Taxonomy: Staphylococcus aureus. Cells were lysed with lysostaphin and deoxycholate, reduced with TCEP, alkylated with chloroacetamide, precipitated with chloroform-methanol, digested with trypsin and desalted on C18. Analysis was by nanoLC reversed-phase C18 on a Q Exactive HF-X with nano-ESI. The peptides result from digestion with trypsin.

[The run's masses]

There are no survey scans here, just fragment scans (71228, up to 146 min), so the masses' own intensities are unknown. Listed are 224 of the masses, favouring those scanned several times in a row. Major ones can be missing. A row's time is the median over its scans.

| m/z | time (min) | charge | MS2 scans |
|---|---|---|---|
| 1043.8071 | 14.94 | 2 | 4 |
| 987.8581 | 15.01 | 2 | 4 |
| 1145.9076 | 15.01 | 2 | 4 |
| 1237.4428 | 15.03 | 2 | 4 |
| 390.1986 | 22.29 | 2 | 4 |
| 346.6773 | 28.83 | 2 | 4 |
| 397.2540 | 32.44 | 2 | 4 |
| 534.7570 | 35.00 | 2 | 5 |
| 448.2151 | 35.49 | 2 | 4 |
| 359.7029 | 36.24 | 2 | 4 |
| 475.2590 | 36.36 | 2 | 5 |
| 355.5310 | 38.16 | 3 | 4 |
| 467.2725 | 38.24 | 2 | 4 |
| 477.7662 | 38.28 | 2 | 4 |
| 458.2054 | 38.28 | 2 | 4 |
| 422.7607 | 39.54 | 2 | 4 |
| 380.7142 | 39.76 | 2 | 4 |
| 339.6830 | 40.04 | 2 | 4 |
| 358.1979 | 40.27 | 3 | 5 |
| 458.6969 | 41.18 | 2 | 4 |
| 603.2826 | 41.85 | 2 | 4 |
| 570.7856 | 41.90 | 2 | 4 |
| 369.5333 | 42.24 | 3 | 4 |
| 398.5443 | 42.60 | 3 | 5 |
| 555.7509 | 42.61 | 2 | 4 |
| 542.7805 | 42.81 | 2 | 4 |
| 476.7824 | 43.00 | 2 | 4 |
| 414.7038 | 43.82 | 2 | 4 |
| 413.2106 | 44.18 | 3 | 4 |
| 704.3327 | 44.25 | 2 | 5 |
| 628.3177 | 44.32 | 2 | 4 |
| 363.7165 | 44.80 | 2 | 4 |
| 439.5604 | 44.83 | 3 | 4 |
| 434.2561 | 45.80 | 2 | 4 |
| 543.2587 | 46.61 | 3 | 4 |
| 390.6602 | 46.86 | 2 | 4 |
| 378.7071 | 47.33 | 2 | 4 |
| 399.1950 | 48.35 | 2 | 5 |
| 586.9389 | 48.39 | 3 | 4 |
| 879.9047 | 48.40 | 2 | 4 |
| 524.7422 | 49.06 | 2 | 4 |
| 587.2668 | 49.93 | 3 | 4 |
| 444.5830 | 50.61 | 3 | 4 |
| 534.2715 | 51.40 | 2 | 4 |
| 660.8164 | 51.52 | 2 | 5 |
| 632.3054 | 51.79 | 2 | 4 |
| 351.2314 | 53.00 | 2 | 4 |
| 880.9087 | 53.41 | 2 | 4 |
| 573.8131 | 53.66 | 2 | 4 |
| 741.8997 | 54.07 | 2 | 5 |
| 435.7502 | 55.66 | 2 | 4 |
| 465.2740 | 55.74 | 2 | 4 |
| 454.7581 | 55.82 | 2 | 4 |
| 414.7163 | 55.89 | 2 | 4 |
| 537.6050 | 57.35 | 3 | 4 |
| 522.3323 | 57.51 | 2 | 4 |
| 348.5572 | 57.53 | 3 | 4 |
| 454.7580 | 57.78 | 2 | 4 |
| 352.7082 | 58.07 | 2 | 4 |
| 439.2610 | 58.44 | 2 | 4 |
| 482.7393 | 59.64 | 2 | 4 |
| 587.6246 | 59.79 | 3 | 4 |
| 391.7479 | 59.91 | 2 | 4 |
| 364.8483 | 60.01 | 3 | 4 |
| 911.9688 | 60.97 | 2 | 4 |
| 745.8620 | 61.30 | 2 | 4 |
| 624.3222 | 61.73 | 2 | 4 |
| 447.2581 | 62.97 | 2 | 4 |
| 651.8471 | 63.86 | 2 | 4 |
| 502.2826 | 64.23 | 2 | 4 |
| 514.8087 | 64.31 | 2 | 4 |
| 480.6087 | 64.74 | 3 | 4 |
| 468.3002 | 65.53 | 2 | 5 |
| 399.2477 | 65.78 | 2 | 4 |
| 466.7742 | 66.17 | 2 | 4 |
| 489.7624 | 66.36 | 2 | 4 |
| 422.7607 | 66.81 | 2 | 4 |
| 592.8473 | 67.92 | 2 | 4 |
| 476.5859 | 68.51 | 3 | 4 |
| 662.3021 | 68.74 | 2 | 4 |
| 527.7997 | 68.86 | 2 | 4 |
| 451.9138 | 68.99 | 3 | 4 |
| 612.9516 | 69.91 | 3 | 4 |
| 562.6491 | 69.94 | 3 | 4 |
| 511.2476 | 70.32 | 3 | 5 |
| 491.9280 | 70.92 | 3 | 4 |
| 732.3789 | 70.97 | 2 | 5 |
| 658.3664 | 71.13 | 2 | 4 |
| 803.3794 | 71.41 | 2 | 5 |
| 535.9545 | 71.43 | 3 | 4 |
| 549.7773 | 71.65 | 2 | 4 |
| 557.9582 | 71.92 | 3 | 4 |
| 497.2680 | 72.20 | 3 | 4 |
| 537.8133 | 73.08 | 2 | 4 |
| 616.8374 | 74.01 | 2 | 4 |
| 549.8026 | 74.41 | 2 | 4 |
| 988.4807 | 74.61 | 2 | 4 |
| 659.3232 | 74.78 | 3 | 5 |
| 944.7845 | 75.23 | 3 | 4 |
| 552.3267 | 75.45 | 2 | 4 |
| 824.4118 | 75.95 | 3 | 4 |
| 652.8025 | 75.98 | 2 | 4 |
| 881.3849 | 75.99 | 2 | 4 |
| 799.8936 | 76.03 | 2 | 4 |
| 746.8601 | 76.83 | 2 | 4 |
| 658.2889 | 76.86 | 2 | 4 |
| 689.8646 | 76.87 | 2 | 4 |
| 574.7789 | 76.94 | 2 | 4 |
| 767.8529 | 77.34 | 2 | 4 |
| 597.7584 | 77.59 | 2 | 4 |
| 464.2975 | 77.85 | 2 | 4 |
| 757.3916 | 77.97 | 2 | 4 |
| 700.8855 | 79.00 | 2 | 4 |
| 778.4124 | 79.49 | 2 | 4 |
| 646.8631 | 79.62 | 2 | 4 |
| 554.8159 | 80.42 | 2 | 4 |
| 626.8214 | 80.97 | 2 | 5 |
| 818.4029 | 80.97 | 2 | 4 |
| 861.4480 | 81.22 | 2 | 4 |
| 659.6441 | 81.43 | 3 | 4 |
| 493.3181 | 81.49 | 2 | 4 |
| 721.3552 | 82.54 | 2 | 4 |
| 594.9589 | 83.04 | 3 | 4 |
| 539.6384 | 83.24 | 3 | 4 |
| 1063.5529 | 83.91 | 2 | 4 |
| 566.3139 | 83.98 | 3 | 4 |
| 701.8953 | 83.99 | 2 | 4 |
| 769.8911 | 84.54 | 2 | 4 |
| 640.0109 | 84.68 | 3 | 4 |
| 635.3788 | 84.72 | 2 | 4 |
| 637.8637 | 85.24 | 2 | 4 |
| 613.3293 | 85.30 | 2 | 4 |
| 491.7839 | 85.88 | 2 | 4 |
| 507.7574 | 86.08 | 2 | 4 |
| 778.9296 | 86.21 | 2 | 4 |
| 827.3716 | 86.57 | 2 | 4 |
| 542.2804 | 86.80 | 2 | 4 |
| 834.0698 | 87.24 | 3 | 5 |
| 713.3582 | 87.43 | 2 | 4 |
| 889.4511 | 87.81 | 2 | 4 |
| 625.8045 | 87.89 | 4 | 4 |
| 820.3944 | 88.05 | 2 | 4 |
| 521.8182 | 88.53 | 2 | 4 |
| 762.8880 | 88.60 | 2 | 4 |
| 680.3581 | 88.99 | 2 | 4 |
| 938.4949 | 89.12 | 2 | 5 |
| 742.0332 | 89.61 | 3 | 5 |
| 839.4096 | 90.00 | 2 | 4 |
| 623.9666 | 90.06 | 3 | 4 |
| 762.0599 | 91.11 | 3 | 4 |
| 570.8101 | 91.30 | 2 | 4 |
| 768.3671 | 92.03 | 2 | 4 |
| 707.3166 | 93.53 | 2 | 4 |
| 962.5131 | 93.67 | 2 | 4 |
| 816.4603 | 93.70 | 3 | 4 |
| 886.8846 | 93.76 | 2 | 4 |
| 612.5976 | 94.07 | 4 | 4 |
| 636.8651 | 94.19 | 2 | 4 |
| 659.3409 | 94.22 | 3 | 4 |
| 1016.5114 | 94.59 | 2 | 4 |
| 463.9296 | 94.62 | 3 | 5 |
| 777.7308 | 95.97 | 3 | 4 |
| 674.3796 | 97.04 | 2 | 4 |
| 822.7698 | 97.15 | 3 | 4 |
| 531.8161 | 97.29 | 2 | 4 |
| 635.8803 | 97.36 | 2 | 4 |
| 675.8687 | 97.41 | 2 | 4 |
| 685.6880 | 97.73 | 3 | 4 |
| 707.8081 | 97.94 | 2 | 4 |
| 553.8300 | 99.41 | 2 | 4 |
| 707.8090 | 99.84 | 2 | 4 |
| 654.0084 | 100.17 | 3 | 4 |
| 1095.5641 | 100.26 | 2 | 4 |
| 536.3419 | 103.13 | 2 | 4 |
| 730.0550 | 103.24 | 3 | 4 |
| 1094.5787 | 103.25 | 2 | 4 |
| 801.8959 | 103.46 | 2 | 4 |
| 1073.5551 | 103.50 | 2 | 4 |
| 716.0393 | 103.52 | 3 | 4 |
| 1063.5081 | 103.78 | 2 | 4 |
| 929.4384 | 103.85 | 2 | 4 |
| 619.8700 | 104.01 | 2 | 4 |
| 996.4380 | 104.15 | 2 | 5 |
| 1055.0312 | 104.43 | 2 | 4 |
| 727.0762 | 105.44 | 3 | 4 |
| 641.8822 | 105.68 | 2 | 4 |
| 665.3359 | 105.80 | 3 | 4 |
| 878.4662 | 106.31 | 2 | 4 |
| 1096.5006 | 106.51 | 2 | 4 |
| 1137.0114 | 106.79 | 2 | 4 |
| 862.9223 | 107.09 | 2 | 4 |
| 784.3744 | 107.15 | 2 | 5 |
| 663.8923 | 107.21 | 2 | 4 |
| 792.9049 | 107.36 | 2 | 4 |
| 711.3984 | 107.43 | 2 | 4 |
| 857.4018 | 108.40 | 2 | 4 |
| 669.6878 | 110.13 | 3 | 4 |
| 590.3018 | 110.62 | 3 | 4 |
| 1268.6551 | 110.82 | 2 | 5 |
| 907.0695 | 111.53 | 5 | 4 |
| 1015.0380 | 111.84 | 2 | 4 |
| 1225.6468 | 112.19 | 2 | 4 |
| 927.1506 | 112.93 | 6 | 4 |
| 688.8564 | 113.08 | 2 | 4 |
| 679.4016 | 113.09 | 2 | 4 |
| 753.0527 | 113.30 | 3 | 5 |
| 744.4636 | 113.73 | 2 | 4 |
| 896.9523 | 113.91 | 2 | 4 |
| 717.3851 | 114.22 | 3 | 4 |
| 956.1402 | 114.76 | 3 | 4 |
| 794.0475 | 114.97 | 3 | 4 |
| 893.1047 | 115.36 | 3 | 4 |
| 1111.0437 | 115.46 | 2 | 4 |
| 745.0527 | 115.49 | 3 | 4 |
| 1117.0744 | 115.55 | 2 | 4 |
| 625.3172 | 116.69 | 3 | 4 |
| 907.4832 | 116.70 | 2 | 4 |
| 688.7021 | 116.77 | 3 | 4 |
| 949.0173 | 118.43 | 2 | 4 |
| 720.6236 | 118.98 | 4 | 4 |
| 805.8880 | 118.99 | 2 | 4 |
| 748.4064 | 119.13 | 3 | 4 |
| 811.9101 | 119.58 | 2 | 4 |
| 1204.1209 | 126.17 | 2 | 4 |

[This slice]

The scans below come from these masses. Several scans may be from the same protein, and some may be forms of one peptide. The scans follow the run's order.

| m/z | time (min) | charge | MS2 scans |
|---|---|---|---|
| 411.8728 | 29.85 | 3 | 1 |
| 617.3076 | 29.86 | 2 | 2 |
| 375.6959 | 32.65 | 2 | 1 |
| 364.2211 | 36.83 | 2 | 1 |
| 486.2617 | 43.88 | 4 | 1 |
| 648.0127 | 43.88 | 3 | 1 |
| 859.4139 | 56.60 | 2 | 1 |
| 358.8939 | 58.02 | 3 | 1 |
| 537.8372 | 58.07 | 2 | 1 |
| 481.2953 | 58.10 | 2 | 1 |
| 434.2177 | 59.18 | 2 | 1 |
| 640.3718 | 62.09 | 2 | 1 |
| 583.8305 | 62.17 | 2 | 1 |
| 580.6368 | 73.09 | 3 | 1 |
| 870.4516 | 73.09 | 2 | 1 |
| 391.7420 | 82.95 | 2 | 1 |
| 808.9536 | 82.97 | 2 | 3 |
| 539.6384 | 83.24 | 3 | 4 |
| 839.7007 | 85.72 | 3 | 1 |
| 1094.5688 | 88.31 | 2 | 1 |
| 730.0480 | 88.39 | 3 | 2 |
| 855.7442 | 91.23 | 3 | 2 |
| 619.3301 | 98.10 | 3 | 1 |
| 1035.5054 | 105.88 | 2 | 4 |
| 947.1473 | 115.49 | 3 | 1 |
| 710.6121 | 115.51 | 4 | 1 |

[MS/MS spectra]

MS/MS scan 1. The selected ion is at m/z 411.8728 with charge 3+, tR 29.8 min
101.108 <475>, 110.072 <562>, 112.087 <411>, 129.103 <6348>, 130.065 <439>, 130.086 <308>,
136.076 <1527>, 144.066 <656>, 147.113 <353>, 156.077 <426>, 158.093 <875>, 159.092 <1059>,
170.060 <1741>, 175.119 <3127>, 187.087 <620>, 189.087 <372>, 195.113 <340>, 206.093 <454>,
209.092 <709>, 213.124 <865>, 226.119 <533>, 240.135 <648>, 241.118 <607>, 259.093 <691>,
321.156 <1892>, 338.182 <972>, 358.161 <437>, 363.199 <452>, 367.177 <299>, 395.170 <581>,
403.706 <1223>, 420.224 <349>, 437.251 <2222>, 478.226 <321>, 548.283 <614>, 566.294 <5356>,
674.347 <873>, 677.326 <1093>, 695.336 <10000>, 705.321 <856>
Putative peptide: DTTNKPVDTSR
Assignment confidence: 75%
From: Pyruvate oxidase (EQ90_03115, A0A2C9TPE6), if the peptide is right
Fragment ions: imm. K (101.108); imm. R-NH3 (112.087); y1-NH3 (158.093); y1 (175.119); a2 (189.087); y3 (363.199); y4 (478.226); y6 (674.347)

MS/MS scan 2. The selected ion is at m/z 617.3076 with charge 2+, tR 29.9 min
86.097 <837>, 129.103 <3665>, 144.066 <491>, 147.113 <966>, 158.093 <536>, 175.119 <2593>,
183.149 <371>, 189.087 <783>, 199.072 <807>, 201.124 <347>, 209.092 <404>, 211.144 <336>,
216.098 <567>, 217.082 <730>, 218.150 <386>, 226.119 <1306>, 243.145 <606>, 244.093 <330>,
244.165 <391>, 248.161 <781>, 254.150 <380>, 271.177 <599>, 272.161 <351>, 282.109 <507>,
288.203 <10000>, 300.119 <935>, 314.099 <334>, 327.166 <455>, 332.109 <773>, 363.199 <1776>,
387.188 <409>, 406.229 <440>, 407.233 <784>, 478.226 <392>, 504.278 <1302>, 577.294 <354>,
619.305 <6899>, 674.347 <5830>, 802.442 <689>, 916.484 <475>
Putative peptide: DTTNKPVDTSR
Assignment confidence: 99%
From: Pyruvate oxidase (EQ90_03115, A0A2C9TPE6)
Fragment ions: y1-NH3 (158.093); y1 (175.119); a2 (189.087); b2-H2O (199.072); b2 (217.082); b3-H2O (300.119); y3 (363.199); y4 (478.226); y5 (577.294); y6 (674.347); y7 (802.442); y8 (916.484)

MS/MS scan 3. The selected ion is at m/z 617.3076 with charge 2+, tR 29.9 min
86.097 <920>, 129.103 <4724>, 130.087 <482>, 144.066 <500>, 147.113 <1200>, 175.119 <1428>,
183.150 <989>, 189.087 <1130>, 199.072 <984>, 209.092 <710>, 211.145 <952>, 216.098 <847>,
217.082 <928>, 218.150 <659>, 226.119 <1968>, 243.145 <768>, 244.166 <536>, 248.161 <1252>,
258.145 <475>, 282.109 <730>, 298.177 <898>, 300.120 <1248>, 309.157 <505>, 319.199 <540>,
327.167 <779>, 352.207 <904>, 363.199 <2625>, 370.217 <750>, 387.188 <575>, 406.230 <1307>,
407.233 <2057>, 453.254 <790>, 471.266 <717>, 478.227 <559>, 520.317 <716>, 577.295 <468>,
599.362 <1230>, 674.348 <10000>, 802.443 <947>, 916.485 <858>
Same precursor as scan 2 and at about the same time. Recurring here: that scan's b2, y1, y3, y4, y5, y6, y7 and y8.
Putative peptide: DTTNKPVDTSR
Assignment confidence: 99%
From: Pyruvate oxidase (EQ90_03115, A0A2C9TPE6)
Fragment ions: y1 (175.119); a2 (189.087); b2-H2O (199.072); int(TN) (216.098); b2 (217.082); int(NK) (243.145); b3-H2O (300.120); y3 (363.199); y4 (478.227); y5 (577.295); y6 (674.348); y7 (802.443); y8 (916.485)

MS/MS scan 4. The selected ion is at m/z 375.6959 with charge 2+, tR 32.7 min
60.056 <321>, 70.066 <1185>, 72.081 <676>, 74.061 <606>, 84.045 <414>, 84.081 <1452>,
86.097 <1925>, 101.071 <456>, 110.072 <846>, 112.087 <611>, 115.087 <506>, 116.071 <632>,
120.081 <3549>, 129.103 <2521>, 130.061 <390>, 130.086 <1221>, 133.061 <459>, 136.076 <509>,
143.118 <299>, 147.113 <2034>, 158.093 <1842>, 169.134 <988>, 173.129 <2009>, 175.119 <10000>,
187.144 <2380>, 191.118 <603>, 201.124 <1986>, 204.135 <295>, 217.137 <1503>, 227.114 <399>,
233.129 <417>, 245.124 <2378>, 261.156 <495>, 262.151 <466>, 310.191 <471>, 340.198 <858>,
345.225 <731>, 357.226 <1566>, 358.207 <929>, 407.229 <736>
Putative peptide: FAEAAGGK
Assignment confidence: 35%
From: Pyruvate oxidase (EQ90_03115, A0A2C9TPE6), if the peptide is right
Fragment ions: imm. E-H2O (84.045); imm. K-NH3 (84.081); imm. F (120.081); y1-H2O (129.103); y1-NH3 (130.086); y1 (147.113); a2 (191.118); y2 (204.135); y3 (261.156)

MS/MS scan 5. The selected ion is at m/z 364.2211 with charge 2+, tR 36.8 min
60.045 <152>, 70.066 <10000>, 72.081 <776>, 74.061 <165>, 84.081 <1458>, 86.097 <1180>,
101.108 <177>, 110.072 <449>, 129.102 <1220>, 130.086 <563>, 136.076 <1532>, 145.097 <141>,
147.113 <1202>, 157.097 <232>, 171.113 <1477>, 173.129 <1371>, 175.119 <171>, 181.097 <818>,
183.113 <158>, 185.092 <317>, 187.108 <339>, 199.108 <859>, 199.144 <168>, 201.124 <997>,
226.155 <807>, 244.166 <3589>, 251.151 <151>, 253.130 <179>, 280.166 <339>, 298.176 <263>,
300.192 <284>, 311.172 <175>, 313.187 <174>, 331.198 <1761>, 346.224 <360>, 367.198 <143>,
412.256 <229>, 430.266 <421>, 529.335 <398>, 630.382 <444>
Putative peptide: PTVVSPK
Assignment confidence: 99%
From: Pyruvate oxidase (EQ90_03115, A0A2C9TPE6)
Fragment ions: imm. S (60.045); imm. P (70.066); imm. V (72.081); imm. T (74.061); imm. K-NH3 (84.081); imm. K (101.108); y1-H2O (129.102); y1-NH3 (130.086); y1 (147.113); int(SP-CO) (157.097); a2 (171.113); int(TV-CO) (173.129); b2-H2O (181.097); int(TV-H2O) (183.113); int(SP) (185.092); int(VS) (187.108); b2 (199.108); int(VV) (199.144); int(TV) (201.124); y2-H2O (226.155); y2 (244.166); b3-H2O (280.166); b3 (298.176); int(TVV) (300.192); y3-H2O (313.187); y3 (331.198); y4-H2O (412.256); y4 (430.266); y5 (529.335); y6 (630.382)

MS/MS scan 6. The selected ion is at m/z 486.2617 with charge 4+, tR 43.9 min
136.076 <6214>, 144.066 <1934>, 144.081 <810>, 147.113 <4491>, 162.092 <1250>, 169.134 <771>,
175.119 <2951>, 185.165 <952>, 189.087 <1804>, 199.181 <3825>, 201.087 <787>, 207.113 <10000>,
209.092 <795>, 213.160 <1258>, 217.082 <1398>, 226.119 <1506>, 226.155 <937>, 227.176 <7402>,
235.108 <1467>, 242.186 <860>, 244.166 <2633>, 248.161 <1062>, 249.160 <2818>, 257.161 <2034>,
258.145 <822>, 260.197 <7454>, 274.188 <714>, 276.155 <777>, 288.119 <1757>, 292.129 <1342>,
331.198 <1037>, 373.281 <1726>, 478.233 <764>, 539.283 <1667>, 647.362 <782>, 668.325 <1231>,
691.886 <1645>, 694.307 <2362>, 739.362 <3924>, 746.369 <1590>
Compared with scan 5, the neutral mass is about 1214.59 Da heavier. Shared peaks include scan 5's y1, y2 and y3.
Putative peptide: DTTNKPVDTSRPTVVSPK
Assignment confidence: 90%
From: Pyruvate oxidase (EQ90_03115, A0A2C9TPE6)
Fragment ions: y1 (147.113); a2 (189.087); b2 (217.082); y2-H2O (226.155); y2 (244.166); y3 (331.198); y13++ (691.886); b7-NH3 (739.362)

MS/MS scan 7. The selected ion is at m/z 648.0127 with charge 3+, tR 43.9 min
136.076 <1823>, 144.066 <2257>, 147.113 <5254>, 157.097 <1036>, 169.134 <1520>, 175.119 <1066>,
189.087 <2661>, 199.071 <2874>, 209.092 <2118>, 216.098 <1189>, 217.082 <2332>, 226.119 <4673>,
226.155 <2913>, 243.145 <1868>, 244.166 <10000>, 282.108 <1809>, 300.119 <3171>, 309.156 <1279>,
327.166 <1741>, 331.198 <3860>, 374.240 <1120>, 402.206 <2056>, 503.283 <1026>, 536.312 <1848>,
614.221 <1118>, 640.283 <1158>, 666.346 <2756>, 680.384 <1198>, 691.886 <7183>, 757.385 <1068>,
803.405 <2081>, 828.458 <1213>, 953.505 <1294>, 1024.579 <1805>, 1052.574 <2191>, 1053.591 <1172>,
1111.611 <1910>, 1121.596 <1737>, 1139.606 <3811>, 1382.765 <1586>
Same neutral mass as scan 6, at another charge and at about the same time. The peaks in common include scan 6's b2, y1, y2, y3 and y13++.
Putative peptide: DTTNKPVDTSRPTVVSPK
Assignment confidence: 90%
From: Pyruvate oxidase (EQ90_03115, A0A2C9TPE6)
Fragment ions: y1 (147.113); y3-H2O++ (157.097); a2 (189.087); b2-H2O (199.071); int(TN) (216.098); b2 (217.082); y2-H2O (226.155); int(NK) (243.145); y2 (244.166); b3-H2O (300.119); y3 (331.198); y10++ (536.312); y13++ (691.886); y13 (1382.765)

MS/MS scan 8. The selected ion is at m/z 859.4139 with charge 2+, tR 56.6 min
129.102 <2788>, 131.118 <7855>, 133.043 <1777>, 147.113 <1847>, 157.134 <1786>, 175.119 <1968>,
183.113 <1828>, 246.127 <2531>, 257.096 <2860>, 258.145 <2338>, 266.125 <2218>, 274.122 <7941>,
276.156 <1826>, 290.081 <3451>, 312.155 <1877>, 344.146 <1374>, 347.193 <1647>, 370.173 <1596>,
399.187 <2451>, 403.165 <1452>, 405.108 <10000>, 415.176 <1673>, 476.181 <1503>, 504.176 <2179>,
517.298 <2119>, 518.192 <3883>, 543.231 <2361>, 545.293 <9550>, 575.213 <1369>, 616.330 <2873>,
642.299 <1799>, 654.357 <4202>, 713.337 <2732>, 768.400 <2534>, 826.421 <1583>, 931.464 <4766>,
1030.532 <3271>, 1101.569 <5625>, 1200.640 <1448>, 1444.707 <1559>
Putative peptide: LC[Carbamidomethyl]EDVAVYNHQIEK
Assignment confidence: 99%
From: Pyruvate oxidase (EQ90_03115, A0A2C9TPE6)
Fragment ions: y1-H2O (129.102); imm. C(cam) (133.043); y1 (147.113); a2 (246.127); y2-H2O (258.145); int(HQ) (266.125); b2 (274.122); y2 (276.156); int(C[Carbamidomethyl]E) (290.081); int(EDV) (344.146); b3 (403.165); int(C[Carbamidomethyl]ED) (405.108); int(YNH) (415.176); int(C[Carbamidomethyl]EDV) (504.176); y4 (517.298); b4 (518.192); int(YNHQ) (543.231); y5 (654.357); y6 (768.400); y7 (931.464); y8 (1030.532); y9 (1101.569); y10 (1200.640); y12 (1444.707)

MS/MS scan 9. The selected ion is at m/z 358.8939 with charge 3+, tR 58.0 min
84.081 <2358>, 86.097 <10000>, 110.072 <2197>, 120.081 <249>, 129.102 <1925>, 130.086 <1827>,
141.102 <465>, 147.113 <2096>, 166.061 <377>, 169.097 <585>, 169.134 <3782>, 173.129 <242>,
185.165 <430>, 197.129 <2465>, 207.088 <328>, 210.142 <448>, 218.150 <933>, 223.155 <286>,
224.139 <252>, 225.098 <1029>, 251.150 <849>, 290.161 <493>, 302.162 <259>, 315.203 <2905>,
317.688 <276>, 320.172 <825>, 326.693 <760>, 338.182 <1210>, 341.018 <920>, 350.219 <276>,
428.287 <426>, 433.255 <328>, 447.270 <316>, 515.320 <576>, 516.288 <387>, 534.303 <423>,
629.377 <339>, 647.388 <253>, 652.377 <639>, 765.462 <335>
Putative peptide: IPVIHSLPAK
Assignment confidence: 99%
From: Pyruvate oxidase (EQ90_03115, A0A2C9TPE6)
Fragment ions: imm. K-NH3 (84.081); imm. L/I (86.097); imm. H (110.072); y1-H2O (129.102); y1-NH3 (130.086); int(PA-CO) (141.102); y1 (147.113); int(PA) (169.097); int(PV-CO) (169.134); int(PV) (197.129); int(HS-H2O) (207.088); y2 (218.150); int(IH-CO) (223.155); int(HS) (225.098); int(IH) (251.150); y3 (315.203); y6-H2O++ (317.688); int(IHS-H2O) (320.172); y6++ (326.693); int(IHS) (338.182); int(VIH) (350.219); y4 (428.287); int(PVIH) (447.270); y5 (515.320); int(PVIHS) (534.303); b6-H2O (629.377); b6 (647.388); y6 (652.377); y7 (765.462)

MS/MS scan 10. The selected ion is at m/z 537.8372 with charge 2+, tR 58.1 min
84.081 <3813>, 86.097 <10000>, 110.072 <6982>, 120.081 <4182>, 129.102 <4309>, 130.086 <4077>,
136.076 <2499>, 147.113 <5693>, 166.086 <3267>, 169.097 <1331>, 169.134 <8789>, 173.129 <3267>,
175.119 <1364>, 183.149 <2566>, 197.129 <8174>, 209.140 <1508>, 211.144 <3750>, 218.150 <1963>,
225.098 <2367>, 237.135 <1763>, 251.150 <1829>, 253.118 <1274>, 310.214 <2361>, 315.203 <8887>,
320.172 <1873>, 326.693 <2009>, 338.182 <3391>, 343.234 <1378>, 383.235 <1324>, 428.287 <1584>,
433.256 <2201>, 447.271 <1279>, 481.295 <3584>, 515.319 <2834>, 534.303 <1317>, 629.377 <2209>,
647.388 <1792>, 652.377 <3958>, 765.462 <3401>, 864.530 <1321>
Same neutral mass as scan 9, in a different charge state and at about the same time. Shared peaks include that scan's y1, y2, y3, y4, y5, y6, y6++ and y7.
Putative peptide: IPVIHSLPAK
Assignment confidence: 99%
From: Pyruvate oxidase (EQ90_03115, A0A2C9TPE6)
Fragment ions: imm. K-NH3 (84.081); imm. L/I (86.097); imm. H (110.072); y1-H2O (129.102); y1-NH3 (130.086); y1 (147.113); int(PA) (169.097); int(PV-CO) (169.134); a2 (183.149); int(PV) (197.129); b2 (211.144); y2 (218.150); int(HS) (225.098); int(IH) (251.150); b3 (310.214); y3 (315.203); int(IHS-H2O) (320.172); y6++ (326.693); int(IHS) (338.182); y7++ (383.235); y4 (428.287); int(PVIH) (447.271); y9++ (481.295); y5 (515.319); int(PVIHS) (534.303); b6-H2O (629.377); b6 (647.388); y6 (652.377); y7 (765.462); y8 (864.530)

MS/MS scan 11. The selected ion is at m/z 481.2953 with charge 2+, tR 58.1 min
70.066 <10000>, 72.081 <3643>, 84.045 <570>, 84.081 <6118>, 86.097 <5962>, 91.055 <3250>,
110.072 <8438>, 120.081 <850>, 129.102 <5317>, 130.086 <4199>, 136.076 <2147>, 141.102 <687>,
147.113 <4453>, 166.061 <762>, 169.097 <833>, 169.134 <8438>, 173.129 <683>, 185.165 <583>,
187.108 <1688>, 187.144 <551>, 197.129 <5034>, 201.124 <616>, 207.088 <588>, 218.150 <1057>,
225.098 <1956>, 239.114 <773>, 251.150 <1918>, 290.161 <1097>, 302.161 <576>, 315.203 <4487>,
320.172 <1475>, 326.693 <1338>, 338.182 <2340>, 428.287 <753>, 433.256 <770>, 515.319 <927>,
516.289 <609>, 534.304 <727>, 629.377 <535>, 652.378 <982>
Against scan 10, the neutral mass is about 113.08 Da lighter. The peaks in common include scan 10's y1, y2, y3, y4, y5, y6 and y6++. Shifted by that mass: that scan's b3 to 197.129 (b2 here), b6 to 534.304 (b5 here).
Putative peptide: PVIHSLPAK
Assignment confidence: 99%
From: Pyruvate oxidase (EQ90_03115, A0A2C9TPE6)
Fragment ions: imm. P (70.066); imm. V (72.081); imm. K-NH3 (84.081); imm. L/I (86.097); imm. H (110.072); y1-H2O (129.102); y1-NH3 (130.086); int(PA-CO) (141.102); y1 (147.113); int(PA) (169.097); a2 (169.134); b2 (197.129); y2-NH3 (201.124); int(HS-H2O) (207.088); y2 (218.150); int(HS) (225.098); int(IH) (251.150); y3 (315.203); int(IHS-H2O) (320.172); y6++ (326.693); int(IHS) (338.182); y4 (428.287); y5 (515.319); b5-H2O (516.289); b5 (534.304); b6-H2O (629.377); y6 (652.378)

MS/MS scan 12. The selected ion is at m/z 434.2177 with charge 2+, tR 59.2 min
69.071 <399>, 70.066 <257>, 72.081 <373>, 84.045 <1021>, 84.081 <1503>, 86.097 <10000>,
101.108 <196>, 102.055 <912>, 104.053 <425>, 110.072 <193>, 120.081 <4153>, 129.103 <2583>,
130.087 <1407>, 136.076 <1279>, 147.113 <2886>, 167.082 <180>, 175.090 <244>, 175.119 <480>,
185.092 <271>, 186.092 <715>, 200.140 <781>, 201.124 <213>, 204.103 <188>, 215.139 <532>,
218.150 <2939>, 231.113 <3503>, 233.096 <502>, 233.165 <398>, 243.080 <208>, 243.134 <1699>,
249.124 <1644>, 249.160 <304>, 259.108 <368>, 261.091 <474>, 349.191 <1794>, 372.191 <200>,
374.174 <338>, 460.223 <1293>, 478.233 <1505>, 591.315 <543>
Putative peptide: EFIEMAK
Assignment confidence: 99%
From: Pyruvate oxidase (EQ90_03115, A0A2C9TPE6)
Fragment ions: imm. E-H2O (84.045); imm. K-NH3 (84.081); imm. L/I (86.097); imm. K (101.108); a1 (102.055); imm. M (104.053); imm. F (120.081); y1-H2O (129.103); y1-NH3 (130.087); y1 (147.113); y2-H2O (200.140); y2-NH3 (201.124); int(IE-CO) (215.139); y2 (218.150); int(EM-CO) (233.096); int(EM-H2O) (243.080); int(IE) (243.134); a2 (249.124); b2-H2O (259.108); int(EM) (261.091); y3 (349.191); b3-H2O (372.191); int(IEM) (374.174); y4-H2O (460.223); y4 (478.233); y5 (591.315)

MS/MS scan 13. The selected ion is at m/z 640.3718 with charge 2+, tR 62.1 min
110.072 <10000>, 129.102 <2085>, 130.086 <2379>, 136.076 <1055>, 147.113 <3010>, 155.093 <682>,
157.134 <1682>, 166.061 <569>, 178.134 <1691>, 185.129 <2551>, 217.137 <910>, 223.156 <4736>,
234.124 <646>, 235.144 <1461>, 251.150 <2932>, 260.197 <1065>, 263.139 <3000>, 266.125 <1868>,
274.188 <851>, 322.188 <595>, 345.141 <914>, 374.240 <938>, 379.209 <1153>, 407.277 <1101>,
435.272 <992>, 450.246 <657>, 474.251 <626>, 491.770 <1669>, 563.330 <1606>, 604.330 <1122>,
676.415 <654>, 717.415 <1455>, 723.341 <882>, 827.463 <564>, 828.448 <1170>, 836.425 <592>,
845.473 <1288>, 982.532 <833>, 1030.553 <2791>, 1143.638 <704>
Putative peptide: IALHQLTENIK
Assignment confidence: 99%
From: Pyruvate oxidase (EQ90_03115, A0A2C9TPE6)
Fragment ions: imm. H (110.072); y1-H2O (129.102); y1-NH3 (130.086); y1 (147.113); a2 (157.134); b2 (185.129); int(LH-CO) (223.156); int(LH) (251.150); y2 (260.197); int(HQ) (266.125); int(ALH) (322.188); int(TEN) (345.141); y3 (374.240); int(LHQ) (379.209); a4 (407.277); b4 (435.272); int(ALHQ) (450.246); y8++ (491.770); b5 (563.330); y5 (604.330); b6 (676.415); y6 (717.415); y7-H2O (827.463); y7-NH3 (828.448); y7 (845.473); y8 (982.532)

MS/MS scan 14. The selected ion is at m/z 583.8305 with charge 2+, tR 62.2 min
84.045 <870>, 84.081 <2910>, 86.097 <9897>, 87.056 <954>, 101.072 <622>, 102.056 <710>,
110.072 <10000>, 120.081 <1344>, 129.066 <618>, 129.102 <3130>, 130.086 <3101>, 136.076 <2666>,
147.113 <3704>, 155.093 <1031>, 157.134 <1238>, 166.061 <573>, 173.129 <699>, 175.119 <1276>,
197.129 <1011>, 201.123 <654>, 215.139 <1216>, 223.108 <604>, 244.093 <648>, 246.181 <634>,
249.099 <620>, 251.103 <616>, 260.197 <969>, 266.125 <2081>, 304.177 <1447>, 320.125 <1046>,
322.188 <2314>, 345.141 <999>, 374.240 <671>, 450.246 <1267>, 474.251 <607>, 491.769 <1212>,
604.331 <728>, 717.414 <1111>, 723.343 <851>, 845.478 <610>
Compared with scan 13, the neutral mass is about 113.08 Da lighter. Shared peaks include scan 13's y1, y2, y3, y5, y6, y7 and y8++. Moved by the same mass: scan 13's b4 to 322.188 (b3 here), b5 to 450.246 (b4 here).
Putative peptide: ALHQLTENIK
Assignment confidence: 99%
From: Pyruvate oxidase (EQ90_03115, A0A2C9TPE6)
Fragment ions: imm. E-H2O (84.045); imm. K-NH3 (84.081); imm. L/I (86.097); imm. N (87.056); imm. Q (101.072); imm. E (102.056); imm. H (110.072); y1-H2O (129.102); y1-NH3 (130.086); y1 (147.113); a2 (157.134); int(LT-H2O) (197.129); int(LT) (215.139); int(EN) (244.093); y2 (260.197); int(HQ) (266.125); b3-H2O (304.177); b3 (322.188); int(TEN) (345.141); y3 (374.240); b4 (450.246); y8++ (491.769); y5 (604.331); y6 (717.414); y7 (845.478)

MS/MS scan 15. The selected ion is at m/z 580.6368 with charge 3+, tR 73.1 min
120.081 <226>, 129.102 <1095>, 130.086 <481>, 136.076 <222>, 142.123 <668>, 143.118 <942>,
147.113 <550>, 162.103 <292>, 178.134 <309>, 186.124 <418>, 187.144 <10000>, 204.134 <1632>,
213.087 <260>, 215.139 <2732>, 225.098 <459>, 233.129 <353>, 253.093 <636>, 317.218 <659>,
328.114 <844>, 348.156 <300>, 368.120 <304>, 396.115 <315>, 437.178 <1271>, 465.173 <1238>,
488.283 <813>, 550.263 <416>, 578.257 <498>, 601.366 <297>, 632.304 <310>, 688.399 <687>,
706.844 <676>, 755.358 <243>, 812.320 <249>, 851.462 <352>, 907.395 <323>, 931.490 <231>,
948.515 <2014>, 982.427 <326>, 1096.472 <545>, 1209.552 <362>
Putative peptide: TILPDDHPYSIGNLGK
Assignment confidence: 99%
From: Pyruvate oxidase (EQ90_03115, A0A2C9TPE6)
Fragment ions: y1-H2O (129.102); y1-NH3 (130.086); imm. Y (136.076); y1 (147.113); y2-H2O (186.124); a2 (187.144); y2 (204.134); int(PD) (213.087); b2 (215.139); int(DH-CO) (225.098); int(DH) (253.093); y3 (317.218); int(PDD) (328.114); int(PYS) (348.156); int(DDH) (368.120); int(PDDH) (465.173); y5 (488.283); y6 (601.366); int(PYSIGN) (632.304); y7 (688.399); y13++ (706.844); y8 (851.462); y9-NH3 (931.490); y9 (948.515)

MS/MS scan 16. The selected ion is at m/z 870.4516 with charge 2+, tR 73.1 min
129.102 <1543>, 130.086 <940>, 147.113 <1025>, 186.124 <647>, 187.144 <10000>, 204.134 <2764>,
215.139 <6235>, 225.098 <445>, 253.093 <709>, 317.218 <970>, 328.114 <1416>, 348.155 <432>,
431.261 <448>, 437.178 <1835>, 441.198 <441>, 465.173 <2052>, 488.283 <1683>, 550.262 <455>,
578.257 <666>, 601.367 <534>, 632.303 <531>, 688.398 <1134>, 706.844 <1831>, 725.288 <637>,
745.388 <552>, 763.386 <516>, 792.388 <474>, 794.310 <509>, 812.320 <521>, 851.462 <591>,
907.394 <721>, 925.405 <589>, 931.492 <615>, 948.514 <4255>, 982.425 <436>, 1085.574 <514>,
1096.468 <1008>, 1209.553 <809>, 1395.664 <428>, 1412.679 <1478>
The same neutral mass as scan 15, in a different charge state and at about the same time. The peaks in common include that scan's y2, y3, y5, y6, y7, y8, y9 and y13++.
Putative peptide: TILPDDHPYSIGNLGK
Assignment confidence: 99%
From: Pyruvate oxidase (EQ90_03115, A0A2C9TPE6)
Fragment ions: y1-H2O (129.102); y1-NH3 (130.086); y1 (147.113); y2-H2O (186.124); a2 (187.144); y2 (204.134); b2 (215.139); int(DH-CO) (225.098); int(DH) (253.093); y3 (317.218); int(PDD) (328.114); int(PYS) (348.155); y4 (431.261); int(LPDD) (441.198); int(PDDH) (465.173); y5 (488.283); y6 (601.367); int(PYSIGN) (632.303); y7 (688.398); y13++ (706.844); int(PDDHPY) (725.288); y14++ (763.386); b7 (792.388); y8 (851.462); y9-NH3 (931.492); y9 (948.514); y10 (1085.574); y13-NH3 (1395.664); y13 (1412.679)

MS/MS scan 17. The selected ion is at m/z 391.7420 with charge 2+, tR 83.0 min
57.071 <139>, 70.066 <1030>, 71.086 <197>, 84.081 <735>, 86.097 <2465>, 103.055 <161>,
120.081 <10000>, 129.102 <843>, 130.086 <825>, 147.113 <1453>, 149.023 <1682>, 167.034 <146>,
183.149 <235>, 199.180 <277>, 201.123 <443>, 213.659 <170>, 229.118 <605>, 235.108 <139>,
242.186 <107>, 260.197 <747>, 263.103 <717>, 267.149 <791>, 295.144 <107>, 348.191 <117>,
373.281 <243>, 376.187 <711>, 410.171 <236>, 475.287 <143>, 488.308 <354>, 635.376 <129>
Putative peptide: PPISVAAK
Assignment confidence: 55%
From: Pyruvate oxidase (EQ90_03115, A0A2C9TPE6), if the peptide is right
Fragment ions: imm. P (70.066); imm. K-NH3 (84.081); imm. L/I (86.097); y1-H2O (129.102); y1-NH3 (130.086); y1 (147.113); y2-NH3 (201.123); y5 (475.287)

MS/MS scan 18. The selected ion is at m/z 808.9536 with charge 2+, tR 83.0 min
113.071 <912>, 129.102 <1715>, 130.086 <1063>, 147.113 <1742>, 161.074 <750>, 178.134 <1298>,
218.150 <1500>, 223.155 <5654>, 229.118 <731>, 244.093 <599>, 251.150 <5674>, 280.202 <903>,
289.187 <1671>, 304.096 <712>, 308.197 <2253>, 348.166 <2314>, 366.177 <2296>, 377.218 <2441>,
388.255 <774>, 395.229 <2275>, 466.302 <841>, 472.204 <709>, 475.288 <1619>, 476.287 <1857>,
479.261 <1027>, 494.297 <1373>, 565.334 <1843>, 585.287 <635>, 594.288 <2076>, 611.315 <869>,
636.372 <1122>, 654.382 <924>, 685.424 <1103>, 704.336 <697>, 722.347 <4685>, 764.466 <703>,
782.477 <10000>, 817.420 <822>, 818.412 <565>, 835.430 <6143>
Putative peptide: HLDLDQIPPISVAAK
Assignment confidence: 99%
From: Pyruvate oxidase (EQ90_03115, A0A2C9TPE6)
Fragment ions: y1-H2O (129.102); y1-NH3 (130.086); y1 (147.113); y2 (218.150); a2 (223.155); int(LD) (229.118); int(DQ) (244.093); b2 (251.150); y3 (289.187); int(IPP) (308.197); b3-H2O (348.166); b3 (366.177); y4 (388.255); int(PPIS) (395.229); int(DLDQ) (472.204); y5 (475.288); b4 (479.261); int(PPISV) (494.297); int(PPISVA) (565.334); b5 (594.288); y7 (685.424); b6-H2O (704.336); b6 (722.347); y8-H2O (764.466); y8 (782.477); b7-H2O (817.420); b7 (835.430)

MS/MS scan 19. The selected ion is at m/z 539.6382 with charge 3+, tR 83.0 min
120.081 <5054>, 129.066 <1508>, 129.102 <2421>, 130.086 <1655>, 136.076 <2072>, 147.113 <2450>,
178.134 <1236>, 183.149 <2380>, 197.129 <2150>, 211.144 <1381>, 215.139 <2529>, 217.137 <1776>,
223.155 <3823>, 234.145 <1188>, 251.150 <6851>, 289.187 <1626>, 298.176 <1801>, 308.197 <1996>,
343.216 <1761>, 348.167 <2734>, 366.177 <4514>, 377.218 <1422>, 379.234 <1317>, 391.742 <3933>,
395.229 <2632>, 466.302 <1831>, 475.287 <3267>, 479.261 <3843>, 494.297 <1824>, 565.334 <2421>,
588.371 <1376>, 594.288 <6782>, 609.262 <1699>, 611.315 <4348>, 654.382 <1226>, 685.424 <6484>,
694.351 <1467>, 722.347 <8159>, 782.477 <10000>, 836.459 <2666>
The same neutral mass as scan 18, in a different charge state and at about the same time. The peaks in common include scan 18's b4, b5, b6, y1, y3, y5, y7 and y8.
Putative peptide: HLDLDQIPPISVAAK
Assignment confidence: 99%
From: Pyruvate oxidase (EQ90_03115, A0A2C9TPE6)
Fragment ions: y1-H2O (129.102); y1-NH3 (130.086); y1 (147.113); int(IP-CO) (183.149); int(IP) (211.144); a2 (223.155); b2 (251.150); y3 (289.187); int(PIS) (298.176); int(IPP) (308.197); y7++ (343.216); b3-H2O (348.167); b3 (366.177); y8++ (391.742); int(PPIS) (395.229); y5 (475.287); b4 (479.261); int(PPISV) (494.297); int(PPISVA) (565.334); y6 (588.371); b5 (594.288); y7 (685.424); a6 (694.351); b6 (722.347); y8 (782.477)

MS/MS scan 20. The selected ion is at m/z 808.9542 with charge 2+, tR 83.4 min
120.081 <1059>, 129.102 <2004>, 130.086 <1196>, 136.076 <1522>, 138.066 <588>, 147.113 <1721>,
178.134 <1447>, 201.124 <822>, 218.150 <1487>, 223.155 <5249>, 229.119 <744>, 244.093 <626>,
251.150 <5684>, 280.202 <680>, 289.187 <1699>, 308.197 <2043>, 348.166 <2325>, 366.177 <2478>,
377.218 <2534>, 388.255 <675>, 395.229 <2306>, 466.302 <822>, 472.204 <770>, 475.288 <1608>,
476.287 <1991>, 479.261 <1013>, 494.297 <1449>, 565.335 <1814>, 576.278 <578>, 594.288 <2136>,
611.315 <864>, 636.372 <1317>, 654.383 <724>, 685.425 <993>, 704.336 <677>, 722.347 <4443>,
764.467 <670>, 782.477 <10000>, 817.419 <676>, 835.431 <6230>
Same neutral mass as scan 19, in a different charge state and at about the same time. The peaks in common include scan 19's b4, b5, b6, y1, y3, y5, y7 and y8.
Putative peptide: HLDLDQIPPISVAAK
Assignment confidence: 99%
From: Pyruvate oxidase (EQ90_03115, A0A2C9TPE6)
Fragment ions: y1-H2O (129.102); y1-NH3 (130.086); y1 (147.113); y2-NH3 (201.124); y2 (218.150); a2 (223.155); int(LD) (229.119); int(DQ) (244.093); b2 (251.150); y3 (289.187); int(IPP) (308.197); b3-H2O (348.166); b3 (366.177); y4 (388.255); int(PPIS) (395.229); int(DLDQ) (472.204); y5 (475.288); b4 (479.261); int(PPISV) (494.297); int(PPISVA) (565.335); b5-H2O (576.278); b5 (594.288); y7 (685.425); b6-H2O (704.336); b6 (722.347); y8-H2O (764.467); y8 (782.477); b7-H2O (817.419); b7 (835.431)

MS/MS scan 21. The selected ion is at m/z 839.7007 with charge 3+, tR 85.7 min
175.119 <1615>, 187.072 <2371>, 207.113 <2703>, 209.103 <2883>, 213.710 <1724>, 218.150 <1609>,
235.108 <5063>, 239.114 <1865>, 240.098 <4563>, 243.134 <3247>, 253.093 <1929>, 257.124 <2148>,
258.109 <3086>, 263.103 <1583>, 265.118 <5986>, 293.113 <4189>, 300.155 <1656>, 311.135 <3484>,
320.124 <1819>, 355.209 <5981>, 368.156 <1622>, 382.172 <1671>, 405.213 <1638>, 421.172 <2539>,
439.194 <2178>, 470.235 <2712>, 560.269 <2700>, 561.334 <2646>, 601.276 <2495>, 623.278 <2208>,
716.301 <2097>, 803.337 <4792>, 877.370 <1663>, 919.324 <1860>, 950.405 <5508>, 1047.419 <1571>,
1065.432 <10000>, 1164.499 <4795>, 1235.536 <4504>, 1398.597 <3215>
Putative peptide: YEQQAAGELEYAVDFSDMDHAK
Assignment confidence: 99%
From: Pyruvate oxidase (EQ90_03115, A0A2C9TPE6)
Fragment ions: int(GE) (187.072); int(YA-CO) (207.113); int(HA) (209.103); y2 (218.150); int(YA) (235.108); int(EQ-H2O) (240.098); int(EL) (243.134); int(DH) (253.093); int(QQ) (257.124); int(EQ) (258.109); int(DF) (263.103); a2 (265.118); b2 (293.113); int(GEL) (300.155); y3 (355.209); b3 (421.172); y4 (470.235); y5 (601.276); y6 (716.301); y7 (803.337); b8 (877.370); y8 (950.405); y9-H2O (1047.419); y9 (1065.432); y10 (1164.499); y11 (1235.536); y12 (1398.597)

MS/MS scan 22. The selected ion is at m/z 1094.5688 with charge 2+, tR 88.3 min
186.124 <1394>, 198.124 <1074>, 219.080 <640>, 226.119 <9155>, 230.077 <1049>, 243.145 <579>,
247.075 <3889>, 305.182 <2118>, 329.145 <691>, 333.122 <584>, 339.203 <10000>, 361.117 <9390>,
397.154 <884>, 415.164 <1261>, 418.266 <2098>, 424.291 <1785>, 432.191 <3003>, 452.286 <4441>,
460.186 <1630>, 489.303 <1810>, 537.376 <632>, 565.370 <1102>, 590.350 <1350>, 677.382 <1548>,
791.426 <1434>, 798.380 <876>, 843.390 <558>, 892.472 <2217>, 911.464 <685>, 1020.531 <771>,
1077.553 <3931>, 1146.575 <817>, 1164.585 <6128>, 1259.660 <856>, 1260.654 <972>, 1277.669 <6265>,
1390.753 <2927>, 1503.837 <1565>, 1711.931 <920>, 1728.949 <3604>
Putative peptide: MDNVPQLILSGQTNSTALGTK
Assignment confidence: 99%
From: Pyruvate oxidase (EQ90_03115, A0A2C9TPE6)
Fragment ions: int(PQ-CO) (198.124); a2 (219.080); int(PQ) (226.119); int(DN) (230.077); b2 (247.075); y3 (305.182); int(DNV) (329.145); a3 (333.122); int(PQL) (339.203); b3 (361.117); y4 (418.266); a4 (432.191); int(PQLI) (452.286); b4 (460.186); y5 (489.303); int(PQLIL) (565.370); y6 (590.350); y7 (677.382); y8 (791.426); b7 (798.380); y9 (892.472); b8 (911.464); y10 (1020.531); y11 (1077.553); y12-H2O (1146.575); y12 (1164.585); y13-H2O (1259.660); y13-H2O isotope (1260.654); y13 (1277.669); y14 (1390.753); y15 (1503.837); y17-NH3 (1711.931); y17 (1728.949)

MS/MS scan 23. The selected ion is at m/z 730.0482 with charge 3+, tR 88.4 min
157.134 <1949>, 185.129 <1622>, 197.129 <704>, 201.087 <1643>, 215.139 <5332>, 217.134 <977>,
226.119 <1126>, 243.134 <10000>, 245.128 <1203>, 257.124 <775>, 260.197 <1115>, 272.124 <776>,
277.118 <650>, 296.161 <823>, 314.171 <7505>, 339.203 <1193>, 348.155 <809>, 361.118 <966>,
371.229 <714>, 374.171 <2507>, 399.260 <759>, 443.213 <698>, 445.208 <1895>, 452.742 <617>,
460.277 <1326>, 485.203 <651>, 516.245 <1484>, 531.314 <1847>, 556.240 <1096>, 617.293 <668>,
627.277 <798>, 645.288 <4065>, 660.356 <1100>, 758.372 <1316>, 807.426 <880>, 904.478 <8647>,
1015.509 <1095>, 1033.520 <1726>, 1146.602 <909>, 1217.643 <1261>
Putative peptide: MDNVPQLILSGQTNSTALGTK
Assignment confidence: 60%
From: Pyruvate oxidase (EQ90_03115, A0A2C9TPE6), if the peptide is right
Fragment ions: b3 (361.118); y7-NH3 (660.356)

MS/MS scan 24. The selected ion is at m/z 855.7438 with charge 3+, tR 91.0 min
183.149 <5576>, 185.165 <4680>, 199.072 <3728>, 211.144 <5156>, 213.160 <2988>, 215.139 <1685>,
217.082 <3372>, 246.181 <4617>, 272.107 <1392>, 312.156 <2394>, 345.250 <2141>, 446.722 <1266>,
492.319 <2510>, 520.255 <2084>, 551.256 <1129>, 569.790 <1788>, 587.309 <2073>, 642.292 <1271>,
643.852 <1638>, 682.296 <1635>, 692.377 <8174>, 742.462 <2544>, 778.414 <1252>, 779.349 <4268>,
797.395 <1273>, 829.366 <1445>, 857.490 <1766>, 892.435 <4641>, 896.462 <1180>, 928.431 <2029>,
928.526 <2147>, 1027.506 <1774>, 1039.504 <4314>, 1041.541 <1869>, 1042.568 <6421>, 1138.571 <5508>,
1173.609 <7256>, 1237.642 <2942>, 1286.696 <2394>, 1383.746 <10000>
Putative peptide: not identified

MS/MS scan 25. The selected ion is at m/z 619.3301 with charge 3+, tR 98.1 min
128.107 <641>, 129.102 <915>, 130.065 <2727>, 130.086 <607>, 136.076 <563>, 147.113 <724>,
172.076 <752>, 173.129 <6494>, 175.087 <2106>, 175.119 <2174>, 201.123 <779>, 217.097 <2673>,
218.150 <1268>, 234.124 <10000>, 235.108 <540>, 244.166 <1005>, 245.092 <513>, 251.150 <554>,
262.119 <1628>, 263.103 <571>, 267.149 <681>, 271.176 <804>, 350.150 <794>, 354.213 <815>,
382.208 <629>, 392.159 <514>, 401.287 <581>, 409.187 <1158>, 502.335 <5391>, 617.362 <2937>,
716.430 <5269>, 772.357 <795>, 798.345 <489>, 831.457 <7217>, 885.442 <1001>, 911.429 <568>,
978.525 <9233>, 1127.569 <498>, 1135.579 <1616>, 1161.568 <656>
Putative peptide: SIGGPGLIHLLNGMYDAK
Assignment confidence: 90%
From: Pyruvate oxidase (EQ90_03115, A0A2C9TPE6)
Fragment ions: y1-H2O (129.102); y1-NH3 (130.086); imm. Y (136.076); y1 (147.113); a2 (173.129); b2 (201.123); y2 (218.150); y7 (798.345); y8 (911.429); y10 (1161.568)

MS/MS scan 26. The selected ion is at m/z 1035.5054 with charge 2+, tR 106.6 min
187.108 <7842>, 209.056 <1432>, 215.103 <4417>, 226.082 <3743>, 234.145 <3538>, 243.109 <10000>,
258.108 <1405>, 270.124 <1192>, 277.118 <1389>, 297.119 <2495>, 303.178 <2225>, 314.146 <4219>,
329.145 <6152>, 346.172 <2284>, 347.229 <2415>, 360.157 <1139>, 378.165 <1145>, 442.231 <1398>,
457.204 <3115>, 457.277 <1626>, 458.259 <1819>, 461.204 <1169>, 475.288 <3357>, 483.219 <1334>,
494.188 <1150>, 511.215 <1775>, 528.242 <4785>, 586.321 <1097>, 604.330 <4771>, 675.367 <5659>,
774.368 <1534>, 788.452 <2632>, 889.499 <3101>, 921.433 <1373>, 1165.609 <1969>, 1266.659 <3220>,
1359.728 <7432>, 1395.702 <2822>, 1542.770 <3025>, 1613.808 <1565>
Putative peptide: no reliable match

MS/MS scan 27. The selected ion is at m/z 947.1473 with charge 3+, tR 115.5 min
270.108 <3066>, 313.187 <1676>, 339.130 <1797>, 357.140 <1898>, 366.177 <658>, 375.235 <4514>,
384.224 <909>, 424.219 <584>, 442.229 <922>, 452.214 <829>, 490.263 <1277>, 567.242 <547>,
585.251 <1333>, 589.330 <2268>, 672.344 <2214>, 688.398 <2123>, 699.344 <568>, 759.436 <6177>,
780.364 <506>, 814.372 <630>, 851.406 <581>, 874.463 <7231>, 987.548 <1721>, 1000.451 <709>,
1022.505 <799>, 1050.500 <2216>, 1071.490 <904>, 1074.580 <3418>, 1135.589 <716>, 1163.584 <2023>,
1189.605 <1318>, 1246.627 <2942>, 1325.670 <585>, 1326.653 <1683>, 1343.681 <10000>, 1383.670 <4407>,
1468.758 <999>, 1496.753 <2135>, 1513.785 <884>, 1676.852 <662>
Putative peptide: ALQAWDIDHLYGIPGDSIDAVVDSLR
Assignment confidence: 99%
From: Pyruvate oxidase (EQ90_03115, A0A2C9TPE6)
Fragment ions: int(PGD) (270.108); b3 (313.187); int(PGDS) (357.140); int(IDH) (366.177); y3 (375.235); b4 (384.224); y4 (490.263); int(PGDSID) (585.251); y5 (589.330); y13++ (672.344); y6 (688.398); y7 (759.436); y8 (874.463); y9 (987.548); a9 (1022.505); b9 (1050.500); y10 (1074.580); a10 (1135.589); b10 (1163.584); y11 (1189.605); y12 (1246.627); y13-H2O (1325.670); b11 (1326.653); y13 (1343.681); b12 (1383.670); a13 (1468.758); b13 (1496.753); y15 (1513.785); y16 (1676.852)

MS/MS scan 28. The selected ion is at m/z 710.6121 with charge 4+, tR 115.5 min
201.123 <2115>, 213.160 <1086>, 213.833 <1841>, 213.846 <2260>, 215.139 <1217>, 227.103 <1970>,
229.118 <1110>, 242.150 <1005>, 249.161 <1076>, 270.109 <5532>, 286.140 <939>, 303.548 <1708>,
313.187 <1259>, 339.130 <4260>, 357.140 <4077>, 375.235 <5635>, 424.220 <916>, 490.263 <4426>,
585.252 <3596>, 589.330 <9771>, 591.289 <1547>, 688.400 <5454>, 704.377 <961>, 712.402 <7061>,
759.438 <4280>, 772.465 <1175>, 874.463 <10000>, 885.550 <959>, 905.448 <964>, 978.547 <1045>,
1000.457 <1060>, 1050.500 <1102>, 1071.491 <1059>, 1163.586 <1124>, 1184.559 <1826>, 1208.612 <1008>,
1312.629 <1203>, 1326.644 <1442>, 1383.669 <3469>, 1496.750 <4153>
Same neutral mass as scan 27, in a different charge state and at about the same time. Shared peaks include scan 27's b12, b13, y3, y4, y5, y6, y7 and y8.
Putative peptide: ALQAWDIDHLYGIPGDSIDAVVDSLR
Assignment confidence: 90%
From: Pyruvate oxidase (EQ90_03115, A0A2C9TPE6)
Fragment ions: int(SI) (201.123); int(DI) (229.118); int(LQ) (242.150); int(PGD) (270.109); int(DAV) (286.140); b3 (313.187); int(PGDS) (357.140); y3 (375.235); y4 (490.263); int(PGDSID) (585.252); y5 (589.330); y6 (688.400); y7 (759.438); y8 (874.463); b9 (1050.500); b10 (1163.586); b11 (1326.644); b12 (1383.669); b13 (1496.750)

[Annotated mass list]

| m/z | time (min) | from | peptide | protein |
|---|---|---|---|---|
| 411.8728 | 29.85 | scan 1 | DTTNKPVDTSR (uncertain) | Pyruvate oxidase (A0A2C9TPE6), if the peptide is right |
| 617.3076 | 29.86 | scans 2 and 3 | DTTNKPVDTSR | Pyruvate oxidase (A0A2C9TPE6) |
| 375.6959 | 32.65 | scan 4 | FAEAAGGK (only a guess) | Pyruvate oxidase (A0A2C9TPE6), if the peptide is right |
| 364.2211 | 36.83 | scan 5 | PTVVSPK | Pyruvate oxidase (A0A2C9TPE6) |
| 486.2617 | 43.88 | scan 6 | DTTNKPVDTSRPTVVSPK | Pyruvate oxidase (A0A2C9TPE6) |
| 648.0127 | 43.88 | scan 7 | DTTNKPVDTSRPTVVSPK | Pyruvate oxidase (A0A2C9TPE6) |
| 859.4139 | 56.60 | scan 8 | LC[Carbamidomethyl]EDVAVYNHQIEK | Pyruvate oxidase (A0A2C9TPE6) |
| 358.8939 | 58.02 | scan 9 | IPVIHSLPAK | Pyruvate oxidase (A0A2C9TPE6) |
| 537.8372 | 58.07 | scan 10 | IPVIHSLPAK | Pyruvate oxidase (A0A2C9TPE6) |
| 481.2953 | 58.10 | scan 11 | PVIHSLPAK | Pyruvate oxidase (A0A2C9TPE6) |
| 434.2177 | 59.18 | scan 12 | EFIEMAK | Pyruvate oxidase (A0A2C9TPE6) |
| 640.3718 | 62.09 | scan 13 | IALHQLTENIK | Pyruvate oxidase (A0A2C9TPE6) |
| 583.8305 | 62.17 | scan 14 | ALHQLTENIK | Pyruvate oxidase (A0A2C9TPE6) |
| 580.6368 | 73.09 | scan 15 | TILPDDHPYSIGNLGK | Pyruvate oxidase (A0A2C9TPE6) |
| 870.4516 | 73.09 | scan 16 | TILPDDHPYSIGNLGK | Pyruvate oxidase (A0A2C9TPE6) |
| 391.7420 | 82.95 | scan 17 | PPISVAAK (uncertain) | Pyruvate oxidase (A0A2C9TPE6), if the peptide is right |
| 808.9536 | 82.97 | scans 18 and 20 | HLDLDQIPPISVAAK | Pyruvate oxidase (A0A2C9TPE6) |
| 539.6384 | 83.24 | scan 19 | HLDLDQIPPISVAAK | Pyruvate oxidase (A0A2C9TPE6) |
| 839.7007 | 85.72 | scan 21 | YEQQAAGELEYAVDFSDMDHAK | Pyruvate oxidase (A0A2C9TPE6) |
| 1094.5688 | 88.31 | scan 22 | MDNVPQLILSGQTNSTALGTK | Pyruvate oxidase (A0A2C9TPE6) |
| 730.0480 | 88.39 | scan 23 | MDNVPQLILSGQTNSTALGTK (uncertain) | Pyruvate oxidase (A0A2C9TPE6), if the peptide is right |
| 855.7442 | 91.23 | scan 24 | unknown | - |
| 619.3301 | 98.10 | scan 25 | SIGGPGLIHLLNGMYDAK | Pyruvate oxidase (A0A2C9TPE6) |
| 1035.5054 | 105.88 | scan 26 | unknown | - |
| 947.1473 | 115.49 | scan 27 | ALQAWDIDHLYGIPGDSIDAVVDSLR | Pyruvate oxidase (A0A2C9TPE6) |
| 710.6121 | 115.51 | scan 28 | ALQAWDIDHLYGIPGDSIDAVVDSLR | Pyruvate oxidase (A0A2C9TPE6) |

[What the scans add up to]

- Scans 2, 3, 5, 6, 7, 8, 9, 10, 11, 12, 13, 14, 15, 16, 18, 19, 20, 21, 22, 25, 27 and 28: 15 peptides of Pyruvate oxidase (EQ90_03115, A0A2C9TPE6). These scans cover residues 13-38, 74-112, 122-135, 172-189, 223-255, 317-327, 471-492 and 562-576 of its 579 residues. Scans 1, 4, 17 and 23 may belong here too.